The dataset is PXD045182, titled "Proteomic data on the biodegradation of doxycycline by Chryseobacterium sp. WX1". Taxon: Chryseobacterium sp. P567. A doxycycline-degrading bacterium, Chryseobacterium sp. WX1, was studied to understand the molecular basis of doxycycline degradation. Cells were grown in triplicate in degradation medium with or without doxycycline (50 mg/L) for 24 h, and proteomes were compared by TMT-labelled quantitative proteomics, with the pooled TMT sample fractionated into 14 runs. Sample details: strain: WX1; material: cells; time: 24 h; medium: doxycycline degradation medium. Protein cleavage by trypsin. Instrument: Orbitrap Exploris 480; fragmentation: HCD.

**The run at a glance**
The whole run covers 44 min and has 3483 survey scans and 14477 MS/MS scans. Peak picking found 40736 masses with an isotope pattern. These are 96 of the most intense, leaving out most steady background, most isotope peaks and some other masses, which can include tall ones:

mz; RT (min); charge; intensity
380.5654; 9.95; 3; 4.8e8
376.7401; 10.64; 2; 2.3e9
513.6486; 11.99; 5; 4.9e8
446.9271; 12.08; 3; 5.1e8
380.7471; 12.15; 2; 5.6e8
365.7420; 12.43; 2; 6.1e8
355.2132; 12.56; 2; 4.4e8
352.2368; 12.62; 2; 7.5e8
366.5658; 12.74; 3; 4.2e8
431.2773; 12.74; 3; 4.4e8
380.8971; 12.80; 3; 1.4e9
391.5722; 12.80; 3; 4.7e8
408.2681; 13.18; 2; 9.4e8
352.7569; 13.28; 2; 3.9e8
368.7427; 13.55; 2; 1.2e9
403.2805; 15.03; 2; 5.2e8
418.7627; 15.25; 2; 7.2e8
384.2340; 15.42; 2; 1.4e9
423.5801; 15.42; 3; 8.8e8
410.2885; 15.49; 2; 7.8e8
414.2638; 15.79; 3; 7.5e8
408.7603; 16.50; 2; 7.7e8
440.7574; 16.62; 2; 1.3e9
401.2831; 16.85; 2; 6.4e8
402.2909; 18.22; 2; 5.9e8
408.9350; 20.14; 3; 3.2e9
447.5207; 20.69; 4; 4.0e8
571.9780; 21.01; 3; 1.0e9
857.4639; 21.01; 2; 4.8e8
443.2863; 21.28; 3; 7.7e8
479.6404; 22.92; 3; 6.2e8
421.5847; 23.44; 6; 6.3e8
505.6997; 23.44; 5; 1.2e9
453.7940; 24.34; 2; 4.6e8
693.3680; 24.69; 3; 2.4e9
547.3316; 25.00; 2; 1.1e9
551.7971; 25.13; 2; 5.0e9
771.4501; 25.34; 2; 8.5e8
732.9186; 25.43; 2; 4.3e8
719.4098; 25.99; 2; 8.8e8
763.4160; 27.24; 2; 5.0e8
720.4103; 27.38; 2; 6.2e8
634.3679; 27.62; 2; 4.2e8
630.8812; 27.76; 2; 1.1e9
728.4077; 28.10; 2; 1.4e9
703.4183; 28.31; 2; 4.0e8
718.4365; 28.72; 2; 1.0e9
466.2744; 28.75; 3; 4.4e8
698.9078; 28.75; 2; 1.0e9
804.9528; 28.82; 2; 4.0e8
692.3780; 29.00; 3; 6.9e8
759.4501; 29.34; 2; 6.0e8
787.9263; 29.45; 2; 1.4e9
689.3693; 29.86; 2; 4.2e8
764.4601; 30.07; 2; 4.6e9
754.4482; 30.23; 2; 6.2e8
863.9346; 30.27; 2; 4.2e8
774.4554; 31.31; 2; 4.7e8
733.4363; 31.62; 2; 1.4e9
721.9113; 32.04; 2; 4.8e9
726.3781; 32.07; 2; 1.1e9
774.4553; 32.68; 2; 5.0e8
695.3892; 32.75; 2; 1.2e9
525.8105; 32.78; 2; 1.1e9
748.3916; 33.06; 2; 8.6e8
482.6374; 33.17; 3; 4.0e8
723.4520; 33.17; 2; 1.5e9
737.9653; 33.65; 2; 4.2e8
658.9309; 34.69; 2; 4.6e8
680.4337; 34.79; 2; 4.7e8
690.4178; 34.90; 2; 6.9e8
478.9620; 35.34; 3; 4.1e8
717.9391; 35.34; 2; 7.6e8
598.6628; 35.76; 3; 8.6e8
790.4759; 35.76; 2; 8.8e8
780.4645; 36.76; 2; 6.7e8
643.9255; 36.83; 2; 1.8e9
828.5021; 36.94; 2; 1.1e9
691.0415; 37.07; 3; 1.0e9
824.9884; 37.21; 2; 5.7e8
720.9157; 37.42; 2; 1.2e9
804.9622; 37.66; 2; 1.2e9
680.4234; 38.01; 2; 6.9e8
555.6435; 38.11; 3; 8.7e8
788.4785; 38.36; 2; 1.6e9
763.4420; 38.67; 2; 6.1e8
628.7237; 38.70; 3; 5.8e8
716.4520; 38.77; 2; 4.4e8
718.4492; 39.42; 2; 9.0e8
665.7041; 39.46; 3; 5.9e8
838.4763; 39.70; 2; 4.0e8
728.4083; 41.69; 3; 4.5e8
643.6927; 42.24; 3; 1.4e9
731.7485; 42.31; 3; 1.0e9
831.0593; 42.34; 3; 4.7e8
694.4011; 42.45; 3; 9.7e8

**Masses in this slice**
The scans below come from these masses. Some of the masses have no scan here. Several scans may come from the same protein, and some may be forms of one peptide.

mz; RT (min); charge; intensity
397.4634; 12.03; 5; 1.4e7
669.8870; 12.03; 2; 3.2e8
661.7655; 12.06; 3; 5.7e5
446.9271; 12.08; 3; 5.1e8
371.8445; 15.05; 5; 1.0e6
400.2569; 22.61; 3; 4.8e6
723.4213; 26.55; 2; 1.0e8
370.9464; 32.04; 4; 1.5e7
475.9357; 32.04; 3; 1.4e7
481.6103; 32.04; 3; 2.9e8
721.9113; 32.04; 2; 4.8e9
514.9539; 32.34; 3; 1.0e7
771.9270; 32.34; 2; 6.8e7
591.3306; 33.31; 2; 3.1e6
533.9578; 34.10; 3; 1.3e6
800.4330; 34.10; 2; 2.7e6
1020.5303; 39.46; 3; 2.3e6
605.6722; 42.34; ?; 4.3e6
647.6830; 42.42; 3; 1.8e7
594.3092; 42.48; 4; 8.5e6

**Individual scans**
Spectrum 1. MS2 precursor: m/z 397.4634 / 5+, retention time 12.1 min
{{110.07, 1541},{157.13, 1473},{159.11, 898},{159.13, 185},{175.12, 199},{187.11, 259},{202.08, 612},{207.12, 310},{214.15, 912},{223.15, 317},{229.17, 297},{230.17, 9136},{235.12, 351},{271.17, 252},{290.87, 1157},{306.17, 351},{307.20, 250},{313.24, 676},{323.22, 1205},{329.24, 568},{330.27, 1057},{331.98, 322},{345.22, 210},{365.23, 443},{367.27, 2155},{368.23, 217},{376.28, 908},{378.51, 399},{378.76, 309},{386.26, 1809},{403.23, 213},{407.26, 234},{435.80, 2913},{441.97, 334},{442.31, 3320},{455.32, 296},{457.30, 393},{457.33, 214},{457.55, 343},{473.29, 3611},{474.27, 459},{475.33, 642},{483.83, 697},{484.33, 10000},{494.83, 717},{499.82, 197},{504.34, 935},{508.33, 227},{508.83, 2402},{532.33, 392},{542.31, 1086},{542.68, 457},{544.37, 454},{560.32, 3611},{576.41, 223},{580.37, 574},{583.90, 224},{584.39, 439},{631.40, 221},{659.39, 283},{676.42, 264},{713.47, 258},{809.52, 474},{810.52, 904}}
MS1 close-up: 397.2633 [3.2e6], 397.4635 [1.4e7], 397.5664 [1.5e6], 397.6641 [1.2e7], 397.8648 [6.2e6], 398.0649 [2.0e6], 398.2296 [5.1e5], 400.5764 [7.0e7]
Match: K[TMT6plex]DSVK[TMT6plex]PHK[TMT6plex]K[TMT6plex], probability 98%
Source protein: Elongation factor Tu (tuf, A0A411DI46, Chryseobacterium indologenes)
Fragment ions: y1 at 376.28 | y2++ at 367.27 | y3++ at 435.80 | y3+++ at 290.87 | y4++ at 484.33 | y4+++ at 323.22 | y5+++ at 442.31 | y6+++ at 475.33 | y7+++ at 504.34 | y8+++ at 542.68 | b2 at 473.29 | b3 at 560.32 | b4 at 659.39 | b5++ at 508.83 | b3-H2O at 542.31 | b5-H2O++ at 499.82 | a1 at 330.27 | a3 at 532.33 | a4 at 631.40 | int SV-CO at 159.11 | int SV at 187.11 | int PH-CO at 207.12 | int PH at 235.12 | int K[TMT6plex]P at 455.32 | int VK[TMT6plex] at 457.33 | int SVK[TMT6plex] at 544.37 | imm(H) at 110.07 | cleaved tag at 230.17

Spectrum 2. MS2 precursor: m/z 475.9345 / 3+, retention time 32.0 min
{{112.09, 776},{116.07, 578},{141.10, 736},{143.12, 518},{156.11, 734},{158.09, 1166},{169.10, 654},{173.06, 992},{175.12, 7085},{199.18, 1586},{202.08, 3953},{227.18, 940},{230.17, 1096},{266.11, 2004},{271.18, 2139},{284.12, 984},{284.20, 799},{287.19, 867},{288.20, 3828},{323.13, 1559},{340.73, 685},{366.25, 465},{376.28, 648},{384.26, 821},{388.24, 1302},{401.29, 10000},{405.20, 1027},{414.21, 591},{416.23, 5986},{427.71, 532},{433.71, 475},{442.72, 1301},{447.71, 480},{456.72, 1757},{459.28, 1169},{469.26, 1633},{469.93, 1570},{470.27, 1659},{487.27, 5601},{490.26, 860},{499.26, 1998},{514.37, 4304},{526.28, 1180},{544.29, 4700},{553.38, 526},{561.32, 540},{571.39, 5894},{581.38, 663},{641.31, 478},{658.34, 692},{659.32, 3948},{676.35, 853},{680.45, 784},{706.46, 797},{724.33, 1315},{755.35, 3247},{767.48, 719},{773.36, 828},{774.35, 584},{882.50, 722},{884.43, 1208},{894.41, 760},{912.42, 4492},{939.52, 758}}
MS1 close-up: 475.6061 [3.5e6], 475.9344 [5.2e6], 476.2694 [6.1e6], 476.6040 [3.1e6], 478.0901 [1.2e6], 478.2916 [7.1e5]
Match: [TMT6plex]-GEAGDN[Ammonia-loss]VGLLLR, probability 50%
Source protein: Elongation factor Tu (tuf, A0A411DI46, Chryseobacterium indologenes), if the peptide is right
Fragment ions: y1 at 175.12 | y2 at 288.20 | y3 at 401.29 | y4 at 514.37 | y5 at 571.39 | y7 at 767.48 | y8 at 882.50 | y9 at 939.52 | y9++ at 470.27 | b1 at 287.19 | b2 at 416.23 | b3 at 487.27 | b4 at 544.29 | b5 at 659.32 | b8 at 912.42 | y1-NH3 at 158.09 | y2-NH3 at 271.18 | y3-NH3 at 384.26 | b3-H2O at 469.26 | b4-H2O at 526.28 | b5-H2O at 641.31 | b8-H2O at 894.41 | a2 at 388.24 | a3 at 459.28 | a8 at 884.43 | p-H2O+++ at 469.93 | int GD at 173.06 | int LL-CO at 199.18 | int LL at 227.18 | int GLL at 284.20 | imm(R-NH3) at 112.09 | cleaved tag at 230.17

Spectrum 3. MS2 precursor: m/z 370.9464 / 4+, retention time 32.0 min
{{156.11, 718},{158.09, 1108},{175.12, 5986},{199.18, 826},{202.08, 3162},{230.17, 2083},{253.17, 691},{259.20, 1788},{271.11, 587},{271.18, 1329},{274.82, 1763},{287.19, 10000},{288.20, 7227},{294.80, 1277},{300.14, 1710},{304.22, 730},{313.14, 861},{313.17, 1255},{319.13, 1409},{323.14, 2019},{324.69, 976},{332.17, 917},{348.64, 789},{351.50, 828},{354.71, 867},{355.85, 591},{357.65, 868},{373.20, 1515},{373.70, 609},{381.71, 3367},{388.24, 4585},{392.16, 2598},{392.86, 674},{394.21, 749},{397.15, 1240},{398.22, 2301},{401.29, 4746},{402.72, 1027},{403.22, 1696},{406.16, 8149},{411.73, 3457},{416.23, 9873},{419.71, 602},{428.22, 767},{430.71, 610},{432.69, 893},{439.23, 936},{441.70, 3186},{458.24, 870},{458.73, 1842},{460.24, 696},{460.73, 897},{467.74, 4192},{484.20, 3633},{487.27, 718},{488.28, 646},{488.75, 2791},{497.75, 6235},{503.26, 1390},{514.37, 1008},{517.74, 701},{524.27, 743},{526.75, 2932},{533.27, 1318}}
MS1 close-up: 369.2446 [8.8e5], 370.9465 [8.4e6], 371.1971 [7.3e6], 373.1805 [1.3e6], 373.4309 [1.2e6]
Match: unassigned

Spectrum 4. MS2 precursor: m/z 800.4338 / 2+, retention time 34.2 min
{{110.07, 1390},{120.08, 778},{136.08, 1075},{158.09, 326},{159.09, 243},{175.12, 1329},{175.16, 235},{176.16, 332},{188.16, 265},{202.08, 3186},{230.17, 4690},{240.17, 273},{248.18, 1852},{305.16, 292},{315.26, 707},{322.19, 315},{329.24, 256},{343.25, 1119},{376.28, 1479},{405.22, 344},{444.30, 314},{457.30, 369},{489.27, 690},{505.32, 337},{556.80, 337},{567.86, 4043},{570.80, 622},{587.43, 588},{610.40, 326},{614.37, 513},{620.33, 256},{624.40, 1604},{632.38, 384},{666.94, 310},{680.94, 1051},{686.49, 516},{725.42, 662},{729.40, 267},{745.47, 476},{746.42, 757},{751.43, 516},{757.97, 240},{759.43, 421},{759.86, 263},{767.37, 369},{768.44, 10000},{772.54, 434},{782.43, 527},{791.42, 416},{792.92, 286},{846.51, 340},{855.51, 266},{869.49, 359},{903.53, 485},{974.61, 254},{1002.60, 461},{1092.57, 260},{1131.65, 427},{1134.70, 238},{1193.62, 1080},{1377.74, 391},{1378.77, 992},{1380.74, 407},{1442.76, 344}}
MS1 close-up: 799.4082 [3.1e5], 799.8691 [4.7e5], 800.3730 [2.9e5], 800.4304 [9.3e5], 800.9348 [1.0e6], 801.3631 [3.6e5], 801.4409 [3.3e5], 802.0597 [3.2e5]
Match: [TMT6plex]-LTSTITGVEM[Oxidation]FR, probability 99%
Source protein: Elongation factor Tu (tuf, A0A411DI46, Chryseobacterium indologenes)
Fragment ions: y1 at 175.12 | y2 at 322.19 | b1 at 343.25 | b2 at 444.30 | b4 at 632.38 | b5 at 745.47 | b6 at 846.51 | b7 at 903.53 | b8 at 1002.60 | b9 at 1131.65 | y1-NH3 at 158.09 | y2-NH3 at 305.16 | y3-CH4SO at 405.22 | y10-CH4SO at 1092.57 | y11-CH4SO at 1193.62 | b4-H2O at 614.37 | a1 at 315.26 | a8 at 974.61 | p-CH4SO++ at 768.44 | imm(F) at 120.08 | cleaved tag at 230.17

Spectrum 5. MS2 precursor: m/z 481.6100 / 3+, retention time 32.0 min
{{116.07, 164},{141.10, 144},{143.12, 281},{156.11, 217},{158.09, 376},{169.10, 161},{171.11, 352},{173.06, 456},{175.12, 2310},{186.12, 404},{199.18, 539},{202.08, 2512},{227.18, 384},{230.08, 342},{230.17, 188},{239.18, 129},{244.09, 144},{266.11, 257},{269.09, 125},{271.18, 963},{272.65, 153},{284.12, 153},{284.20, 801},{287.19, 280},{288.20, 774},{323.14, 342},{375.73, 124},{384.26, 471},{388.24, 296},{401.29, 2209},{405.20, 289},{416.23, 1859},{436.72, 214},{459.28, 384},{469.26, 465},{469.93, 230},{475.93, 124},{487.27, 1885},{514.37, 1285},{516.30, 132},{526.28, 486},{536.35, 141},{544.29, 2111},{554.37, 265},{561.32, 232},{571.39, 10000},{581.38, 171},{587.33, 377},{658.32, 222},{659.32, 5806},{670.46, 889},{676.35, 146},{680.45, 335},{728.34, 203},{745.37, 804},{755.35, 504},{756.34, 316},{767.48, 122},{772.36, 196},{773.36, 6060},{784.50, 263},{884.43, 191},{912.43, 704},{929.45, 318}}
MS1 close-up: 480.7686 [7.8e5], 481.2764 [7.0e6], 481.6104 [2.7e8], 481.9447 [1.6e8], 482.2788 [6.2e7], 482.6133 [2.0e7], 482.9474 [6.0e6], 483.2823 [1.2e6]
Match: [TMT6plex]-GEAGDNVGLLLR, probability 99%
Source protein: Elongation factor Tu (tuf, A0A411DI46, Chryseobacterium indologenes)
Fragment ions: y1 at 175.12 | y2 at 288.20 | y3 at 401.29 | y4 at 514.37 | y5 at 571.39 | y6 at 670.46 | y7 at 784.50 | b1 at 287.19 | b2 at 416.23 | b3 at 487.27 | b4 at 544.29 | b5 at 659.32 | b6 at 773.36 | b8 at 929.45 | y1-NH3 at 158.09 | y2-NH3 at 271.18 | y3-NH3 at 384.26 | y5-NH3 at 554.37 | y7-NH3 at 767.48 | b3-H2O at 469.26 | b4-H2O at 526.28 | b6-H2O at 755.35 | b6-NH3 at 756.34 | b8-NH3 at 912.43 | a2 at 388.24 | a3 at 459.28 | a4 at 516.30 | a6 at 745.37 | p-NH3+++ at 475.93 | int GL-CO at 143.12 | int GL at 171.11 | int GD at 173.06 | int LL-CO at 199.18 | int LL at 227.18 | int DN at 230.08 | int AGD at 244.09 | int GLL at 284.20 | cleaved tag at 230.17

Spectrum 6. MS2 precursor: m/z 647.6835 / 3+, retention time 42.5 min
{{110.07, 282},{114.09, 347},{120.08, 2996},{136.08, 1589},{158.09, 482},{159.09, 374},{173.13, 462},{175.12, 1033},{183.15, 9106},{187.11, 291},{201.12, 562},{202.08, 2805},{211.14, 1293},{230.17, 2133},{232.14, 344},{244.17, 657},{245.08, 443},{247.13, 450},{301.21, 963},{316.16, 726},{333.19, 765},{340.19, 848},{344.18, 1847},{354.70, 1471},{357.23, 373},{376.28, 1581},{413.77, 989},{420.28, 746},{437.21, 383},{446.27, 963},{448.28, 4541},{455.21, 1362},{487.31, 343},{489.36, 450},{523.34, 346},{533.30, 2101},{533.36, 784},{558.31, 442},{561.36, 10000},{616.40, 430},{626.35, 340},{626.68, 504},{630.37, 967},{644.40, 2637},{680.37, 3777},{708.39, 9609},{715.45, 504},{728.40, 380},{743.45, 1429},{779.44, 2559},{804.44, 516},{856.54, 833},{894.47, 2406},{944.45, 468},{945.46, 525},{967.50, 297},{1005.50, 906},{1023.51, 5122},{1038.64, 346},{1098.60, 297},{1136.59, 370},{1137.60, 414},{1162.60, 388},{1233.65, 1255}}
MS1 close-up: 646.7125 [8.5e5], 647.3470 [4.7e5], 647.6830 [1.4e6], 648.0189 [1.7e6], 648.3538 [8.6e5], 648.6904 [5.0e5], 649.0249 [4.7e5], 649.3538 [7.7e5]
Match: [TMT6plex]-AFLM[Oxidation]PIEDVFSITGR, probability 99%
Source protein: Elongation factor Tu (tuf, A0A411DI46, Chryseobacterium indologenes)
Fragment ions: y1 at 175.12 | y2 at 232.14 | y3 at 333.19 | y4 at 446.27 | y5 at 533.30 | y6 at 680.37 | y7 at 779.44 | y8 at 894.47 | y9 at 1023.51 | y10 at 1136.59 | y11 at 1233.65 | b1 at 301.21 | b2 at 448.28 | b3 at 561.36 | b4 at 708.39 | b8 at 1162.60 | y1-NH3 at 158.09 | y3-NH3 at 316.16 | y9-H2O at 1005.50 | b4-CH4SO at 644.40 | b8-CH4SO at 1098.60 | a2 at 420.28 | a3 at 533.36 | p-CH4SO+++ at 626.35 | int SI-CO at 173.13 | int PI-CO at 183.15 | int SI at 201.12 | int PI at 211.14 | int ED at 245.08 | int PIE at 340.19 | int PIED at 455.21 | imm(F) at 120.08 | cleaved tag at 230.17 | p-CH4SO+++ 13C at 626.68 | y10 13C at 1137.60

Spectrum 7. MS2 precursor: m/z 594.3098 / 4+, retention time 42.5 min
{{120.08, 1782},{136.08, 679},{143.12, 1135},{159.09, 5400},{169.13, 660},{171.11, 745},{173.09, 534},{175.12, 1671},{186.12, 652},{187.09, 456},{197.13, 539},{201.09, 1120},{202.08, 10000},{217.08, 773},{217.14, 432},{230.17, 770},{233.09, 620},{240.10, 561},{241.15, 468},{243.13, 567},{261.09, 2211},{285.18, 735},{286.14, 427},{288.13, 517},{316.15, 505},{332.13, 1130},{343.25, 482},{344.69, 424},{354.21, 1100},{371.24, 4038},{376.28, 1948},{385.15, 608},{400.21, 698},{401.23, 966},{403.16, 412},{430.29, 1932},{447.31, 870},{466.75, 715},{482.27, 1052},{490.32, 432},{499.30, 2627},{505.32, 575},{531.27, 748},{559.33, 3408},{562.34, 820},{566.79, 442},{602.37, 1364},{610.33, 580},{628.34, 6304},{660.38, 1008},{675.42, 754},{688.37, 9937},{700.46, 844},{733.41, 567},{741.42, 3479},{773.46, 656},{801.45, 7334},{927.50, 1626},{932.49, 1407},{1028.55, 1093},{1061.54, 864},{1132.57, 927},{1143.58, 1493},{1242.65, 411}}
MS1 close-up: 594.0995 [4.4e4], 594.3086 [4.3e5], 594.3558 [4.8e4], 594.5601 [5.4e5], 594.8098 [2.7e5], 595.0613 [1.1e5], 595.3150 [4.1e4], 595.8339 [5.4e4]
Match: unassigned

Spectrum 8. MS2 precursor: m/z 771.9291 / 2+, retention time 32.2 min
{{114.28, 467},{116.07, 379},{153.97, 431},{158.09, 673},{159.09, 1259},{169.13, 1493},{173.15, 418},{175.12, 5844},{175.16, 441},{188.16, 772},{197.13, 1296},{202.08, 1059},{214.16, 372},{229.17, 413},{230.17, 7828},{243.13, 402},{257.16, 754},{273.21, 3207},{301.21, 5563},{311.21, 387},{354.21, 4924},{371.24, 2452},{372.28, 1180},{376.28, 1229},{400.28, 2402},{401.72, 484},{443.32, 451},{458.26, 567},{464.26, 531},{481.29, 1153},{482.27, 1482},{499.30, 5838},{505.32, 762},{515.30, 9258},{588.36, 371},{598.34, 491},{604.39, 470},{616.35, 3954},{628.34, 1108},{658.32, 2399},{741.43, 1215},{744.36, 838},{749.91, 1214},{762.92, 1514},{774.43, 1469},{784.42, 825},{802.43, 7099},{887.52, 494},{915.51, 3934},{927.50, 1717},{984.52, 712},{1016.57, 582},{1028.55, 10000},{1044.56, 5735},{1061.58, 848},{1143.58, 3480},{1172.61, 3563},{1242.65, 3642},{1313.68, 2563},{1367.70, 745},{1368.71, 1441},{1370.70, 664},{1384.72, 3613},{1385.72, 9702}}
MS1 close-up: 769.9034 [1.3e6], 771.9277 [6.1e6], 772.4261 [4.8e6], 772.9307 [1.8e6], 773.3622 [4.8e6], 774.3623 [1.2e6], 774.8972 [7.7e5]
Match: [TMT6plex]-AVDTWIEQPVR, probability 99%
Source protein: Elongation factor Tu (tuf, A0A411DI46, Chryseobacterium indologenes)
Fragment ions: y1 at 175.12 | y3 at 371.24 | y4 at 499.30 | y5 at 628.34 | y6 at 741.43 | y7 at 927.50 | y7++ at 464.26 | y8 at 1028.55 | y9 at 1143.58 | y10 at 1242.65 | b1 at 301.21 | b2 at 400.28 | b3 at 515.30 | b4 at 616.35 | b5 at 802.43 | b6 at 915.51 | b7 at 1044.56 | b8 at 1172.61 | y1-NH3 at 158.09 | y2-NH3 at 257.16 | y3-NH3 at 354.21 | y4-H2O at 481.29 | y4-NH3 at 482.27 | b4-H2O at 598.34 | b5-H2O at 784.42 | a1 at 273.21 | a2 at 372.28 | a4 at 588.36 | a5 at 774.43 | a6 at 887.52 | a7 at 1016.57 | p-H2O++ at 762.92 | int PV-CO at 169.13 | int PV at 197.13 | int IE at 243.13 | imm(W) at 159.09 | cleaved tag at 230.17

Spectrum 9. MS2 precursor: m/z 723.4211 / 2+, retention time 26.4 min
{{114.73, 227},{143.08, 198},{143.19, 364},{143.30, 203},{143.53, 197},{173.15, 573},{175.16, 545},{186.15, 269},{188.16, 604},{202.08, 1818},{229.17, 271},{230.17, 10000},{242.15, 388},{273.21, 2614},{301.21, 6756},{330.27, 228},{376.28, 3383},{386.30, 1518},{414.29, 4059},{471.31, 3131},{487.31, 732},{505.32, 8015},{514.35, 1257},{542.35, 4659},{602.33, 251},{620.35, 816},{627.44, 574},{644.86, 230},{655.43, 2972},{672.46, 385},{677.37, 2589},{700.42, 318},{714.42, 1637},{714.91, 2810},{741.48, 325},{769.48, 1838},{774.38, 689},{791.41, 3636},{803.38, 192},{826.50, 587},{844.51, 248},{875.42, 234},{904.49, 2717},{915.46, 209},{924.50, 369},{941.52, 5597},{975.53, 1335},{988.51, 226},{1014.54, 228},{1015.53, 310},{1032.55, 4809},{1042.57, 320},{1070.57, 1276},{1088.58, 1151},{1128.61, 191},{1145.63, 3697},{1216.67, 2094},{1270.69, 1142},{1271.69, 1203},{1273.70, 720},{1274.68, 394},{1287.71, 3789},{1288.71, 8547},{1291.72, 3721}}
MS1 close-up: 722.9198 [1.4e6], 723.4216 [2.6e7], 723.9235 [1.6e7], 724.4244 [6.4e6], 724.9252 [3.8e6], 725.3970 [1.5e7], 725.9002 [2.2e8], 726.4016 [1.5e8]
Match: [TMT6plex]-ALGALNGDEK[TMT6plex], probability 99%
Source protein: Elongation factor Tu (tuf, A0A411DI46, Chryseobacterium indologenes)
Fragment ions: y1 at 376.28 | y2 at 505.32 | y3 at 620.35 | y4 at 677.37 | y5 at 791.41 | y6 at 904.49 | y7 at 975.53 | y8 at 1032.55 | y9 at 1145.63 | b1 at 301.21 | b2 at 414.29 | b3 at 471.31 | b4 at 542.35 | b5 at 655.43 | b6 at 769.48 | b7 at 826.50 | b8 at 941.52 | b9 at 1070.57 | y2-H2O at 487.31 | y3-H2O at 602.33 | y5-NH3 at 774.38 | y8-H2O at 1014.54 | y8-NH3 at 1015.53 | y9-NH3 at 1128.61 | b8-NH3 at 924.50 | a1 at 273.21 | a2 at 386.30 | a4 at 514.35 | a5 at 627.44 | a6 at 741.48 | a9 at 1042.57 | p-H2O++ at 714.42 | p-NH3++ at 714.91 | int LGA at 242.15 | cleaved tag at 230.17

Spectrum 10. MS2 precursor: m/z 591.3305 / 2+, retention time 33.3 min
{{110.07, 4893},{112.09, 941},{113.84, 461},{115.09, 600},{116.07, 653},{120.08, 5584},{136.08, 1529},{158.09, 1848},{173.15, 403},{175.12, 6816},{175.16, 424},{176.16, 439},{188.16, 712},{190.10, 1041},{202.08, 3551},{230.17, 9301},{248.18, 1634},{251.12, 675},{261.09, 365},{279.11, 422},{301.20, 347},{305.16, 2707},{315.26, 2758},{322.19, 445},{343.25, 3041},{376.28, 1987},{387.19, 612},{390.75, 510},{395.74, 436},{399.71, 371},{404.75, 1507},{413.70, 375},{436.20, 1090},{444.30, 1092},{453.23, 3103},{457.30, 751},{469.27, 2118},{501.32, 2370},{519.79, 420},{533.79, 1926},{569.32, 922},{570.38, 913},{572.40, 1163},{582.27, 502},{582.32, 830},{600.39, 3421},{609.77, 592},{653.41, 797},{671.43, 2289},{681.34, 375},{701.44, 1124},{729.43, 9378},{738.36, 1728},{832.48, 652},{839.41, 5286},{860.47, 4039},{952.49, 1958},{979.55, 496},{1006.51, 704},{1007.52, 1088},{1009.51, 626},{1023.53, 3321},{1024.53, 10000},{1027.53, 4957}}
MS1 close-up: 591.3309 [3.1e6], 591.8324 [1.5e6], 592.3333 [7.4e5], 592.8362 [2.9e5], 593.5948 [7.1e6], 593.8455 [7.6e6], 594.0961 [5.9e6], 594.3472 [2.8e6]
Relative to scan 4, this peptide measures about 418.21 Da lighter. Recurring here: scan 4's b1, b2, y1 and y2.
Match: [TMT6plex]-ITGVEMFR, probability 99%
Source protein: Elongation factor Tu (tuf, A0A411DI46, Chryseobacterium indologenes)
Fragment ions: y1 at 175.12 | y2 at 322.19 | y3 at 453.23 | y4 at 582.27 | y5 at 681.34 | y6 at 738.36 | y7 at 839.41 | b1 at 343.25 | b2 at 444.30 | b3 at 501.32 | b4 at 600.39 | b5 at 729.43 | b6 at 860.47 | y1-NH3 at 158.09 | y2-NH3 at 305.16 | y3-NH3 at 436.20 | a1 at 315.26 | a4 at 572.40 | a5 at 701.44 | a6 at 832.48 | p-H2O++ at 582.32 | int MF-CO at 251.12 | int EM at 261.09 | int MF at 279.11 | int TGVE at 387.19 | imm(R-NH3) at 112.09 | imm(F) at 120.08 | cleaved tag at 230.17

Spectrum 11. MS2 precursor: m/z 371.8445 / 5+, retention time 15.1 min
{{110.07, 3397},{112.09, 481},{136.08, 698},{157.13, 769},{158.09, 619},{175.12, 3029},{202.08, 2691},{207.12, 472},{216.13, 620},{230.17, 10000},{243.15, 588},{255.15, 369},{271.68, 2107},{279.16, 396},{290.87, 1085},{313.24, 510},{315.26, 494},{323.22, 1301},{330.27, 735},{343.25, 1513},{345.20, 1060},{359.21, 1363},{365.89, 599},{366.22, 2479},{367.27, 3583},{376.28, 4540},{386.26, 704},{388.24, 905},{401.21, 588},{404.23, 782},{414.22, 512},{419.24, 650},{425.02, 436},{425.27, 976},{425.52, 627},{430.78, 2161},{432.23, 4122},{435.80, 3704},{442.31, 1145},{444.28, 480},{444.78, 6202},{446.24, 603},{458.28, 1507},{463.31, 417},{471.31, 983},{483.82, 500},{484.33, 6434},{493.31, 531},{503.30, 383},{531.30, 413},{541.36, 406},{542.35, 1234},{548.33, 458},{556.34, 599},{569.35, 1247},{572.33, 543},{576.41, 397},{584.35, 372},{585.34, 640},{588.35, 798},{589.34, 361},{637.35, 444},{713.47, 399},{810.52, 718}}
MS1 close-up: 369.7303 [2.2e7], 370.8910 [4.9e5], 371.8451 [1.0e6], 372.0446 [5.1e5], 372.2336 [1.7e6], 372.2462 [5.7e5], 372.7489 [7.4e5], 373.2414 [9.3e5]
Compared with scan 1, the neutral mass is about 128.09 Da lighter. Shared peaks include scan 1's y1, y2++, y3++, y3+++, y4++, y4+++ and y5+++. Moved by the same mass, divided by the ion's charge: scan 1's b2 to 345.20 (b1 here), b3 to 432.23 (b2 here), b4 to 531.30 (b3 here), b5++ to 444.78 (b4++ here).
Match: [TMT6plex]-DSVK[TMT6plex]PHK[TMT6plex]K[TMT6plex], probability 95%
Source protein: Elongation factor Tu (tuf, A0A411DI46, Chryseobacterium indologenes)
Fragment ions: y1 at 376.28 | y2++ at 367.27 | y3++ at 435.80 | y3+++ at 290.87 | y4++ at 484.33 | y4+++ at 323.22 | y5+++ at 442.31 | b1 at 345.20 | b2 at 432.23 | b3 at 531.30 | b4++ at 444.78 | b5++ at 493.31 | b2-H2O at 414.22 | a2 at 404.23 | a3 at 503.30 | imm(H) at 110.07 | cleaved tag at 230.17

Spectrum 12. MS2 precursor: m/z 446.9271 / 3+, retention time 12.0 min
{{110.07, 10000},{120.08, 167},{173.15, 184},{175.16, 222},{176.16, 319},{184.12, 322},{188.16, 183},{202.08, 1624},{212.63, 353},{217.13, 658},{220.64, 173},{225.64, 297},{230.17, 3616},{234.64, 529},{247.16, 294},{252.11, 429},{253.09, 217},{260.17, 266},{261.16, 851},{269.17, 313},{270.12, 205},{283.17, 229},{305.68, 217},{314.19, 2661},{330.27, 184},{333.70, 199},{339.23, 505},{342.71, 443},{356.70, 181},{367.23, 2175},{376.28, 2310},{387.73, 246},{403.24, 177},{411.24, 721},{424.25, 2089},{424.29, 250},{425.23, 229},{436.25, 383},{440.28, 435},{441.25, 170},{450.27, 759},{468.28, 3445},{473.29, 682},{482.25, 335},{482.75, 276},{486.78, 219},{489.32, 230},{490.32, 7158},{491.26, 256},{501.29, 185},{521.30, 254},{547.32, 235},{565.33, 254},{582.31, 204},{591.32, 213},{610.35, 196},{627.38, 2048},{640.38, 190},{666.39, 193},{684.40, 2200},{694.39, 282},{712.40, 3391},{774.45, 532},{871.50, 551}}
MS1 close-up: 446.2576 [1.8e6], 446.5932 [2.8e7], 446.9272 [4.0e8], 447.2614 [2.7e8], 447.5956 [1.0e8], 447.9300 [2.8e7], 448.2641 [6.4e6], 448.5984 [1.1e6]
Match: [TMT6plex]-HTPFHNK[TMT6plex], probability 99%
Source protein: Elongation factor Tu (tuf, A0A411DI46, Chryseobacterium indologenes)
Fragment ions: y1 at 376.28 | y2 at 490.32 | y3 at 627.38 | y3++ at 314.19 | y4 at 774.45 | y4++ at 387.73 | y5 at 871.50 | y5++ at 436.25 | y6++ at 486.78 | b1 at 367.23 | b1++ at 184.12 | b2 at 468.28 | b2++ at 234.64 | b3 at 565.33 | b3++ at 283.17 | b4 at 712.40 | b4++ at 356.70 | b6++ at 482.25 | y2-NH3 at 473.29 | y3-NH3 at 610.35 | y3-NH3++ at 305.68 | b2-H2O at 450.27 | b2-H2O++ at 225.64 | b3-H2O at 547.32 | b4-H2O at 694.39 | a1 at 339.23 | a2 at 440.28 | a4 at 684.40 | p-NH3+++ at 441.25 | int HN at 252.11 | imm(H) at 110.07 | imm(F) at 120.08 | cleaved tag at 230.17

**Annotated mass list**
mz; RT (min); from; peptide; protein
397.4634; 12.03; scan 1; K[TMT6plex]DSVK[TMT6plex]PHK[TMT6plex]K[TMT6plex]; tuf
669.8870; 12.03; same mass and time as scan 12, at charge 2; [TMT6plex]-HTPFHNK[TMT6plex]; tuf
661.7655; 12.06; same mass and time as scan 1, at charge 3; K[TMT6plex]DSVK[TMT6plex]PHK[TMT6plex]K[TMT6plex]; tuf
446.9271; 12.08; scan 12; [TMT6plex]-HTPFHNK[TMT6plex]; tuf
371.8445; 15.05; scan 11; [TMT6plex]-DSVK[TMT6plex]PHK[TMT6plex]K[TMT6plex]; tuf
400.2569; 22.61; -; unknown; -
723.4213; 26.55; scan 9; [TMT6plex]-ALGALNGDEK[TMT6plex]; tuf
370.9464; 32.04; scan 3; unknown; -
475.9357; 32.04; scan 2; [TMT6plex]-GEAGDN[Ammonia-loss]VGLLLR (only a guess); tuf, if the peptide is right
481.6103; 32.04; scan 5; [TMT6plex]-GEAGDNVGLLLR; tuf
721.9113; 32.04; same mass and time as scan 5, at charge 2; [TMT6plex]-GEAGDNVGLLLR; tuf
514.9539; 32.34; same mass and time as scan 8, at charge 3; [TMT6plex]-AVDTWIEQPVR; tuf
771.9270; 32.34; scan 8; [TMT6plex]-AVDTWIEQPVR; tuf
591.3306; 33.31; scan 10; [TMT6plex]-ITGVEMFR; tuf
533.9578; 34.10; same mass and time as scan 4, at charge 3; [TMT6plex]-LTSTITGVEM[Oxidation]FR; tuf
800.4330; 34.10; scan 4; [TMT6plex]-LTSTITGVEM[Oxidation]FR; tuf
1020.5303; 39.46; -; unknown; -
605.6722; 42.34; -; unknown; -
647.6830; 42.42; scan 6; [TMT6plex]-AFLM[Oxidation]PIEDVFSITGR; tuf
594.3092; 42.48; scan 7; unknown; -

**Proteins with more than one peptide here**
- Scans 1, 4, 5, 6, 8, 9, 10, 11 and 12: 9 peptides of Elongation factor Tu (tuf, A0A411DI46, Chryseobacterium indologenes). These scans cover residues 175-184, 195-205, 210-224, 253-264, 270-281, 297-305 and 321-327 of its 395 residues. Scan 2 may belong here too.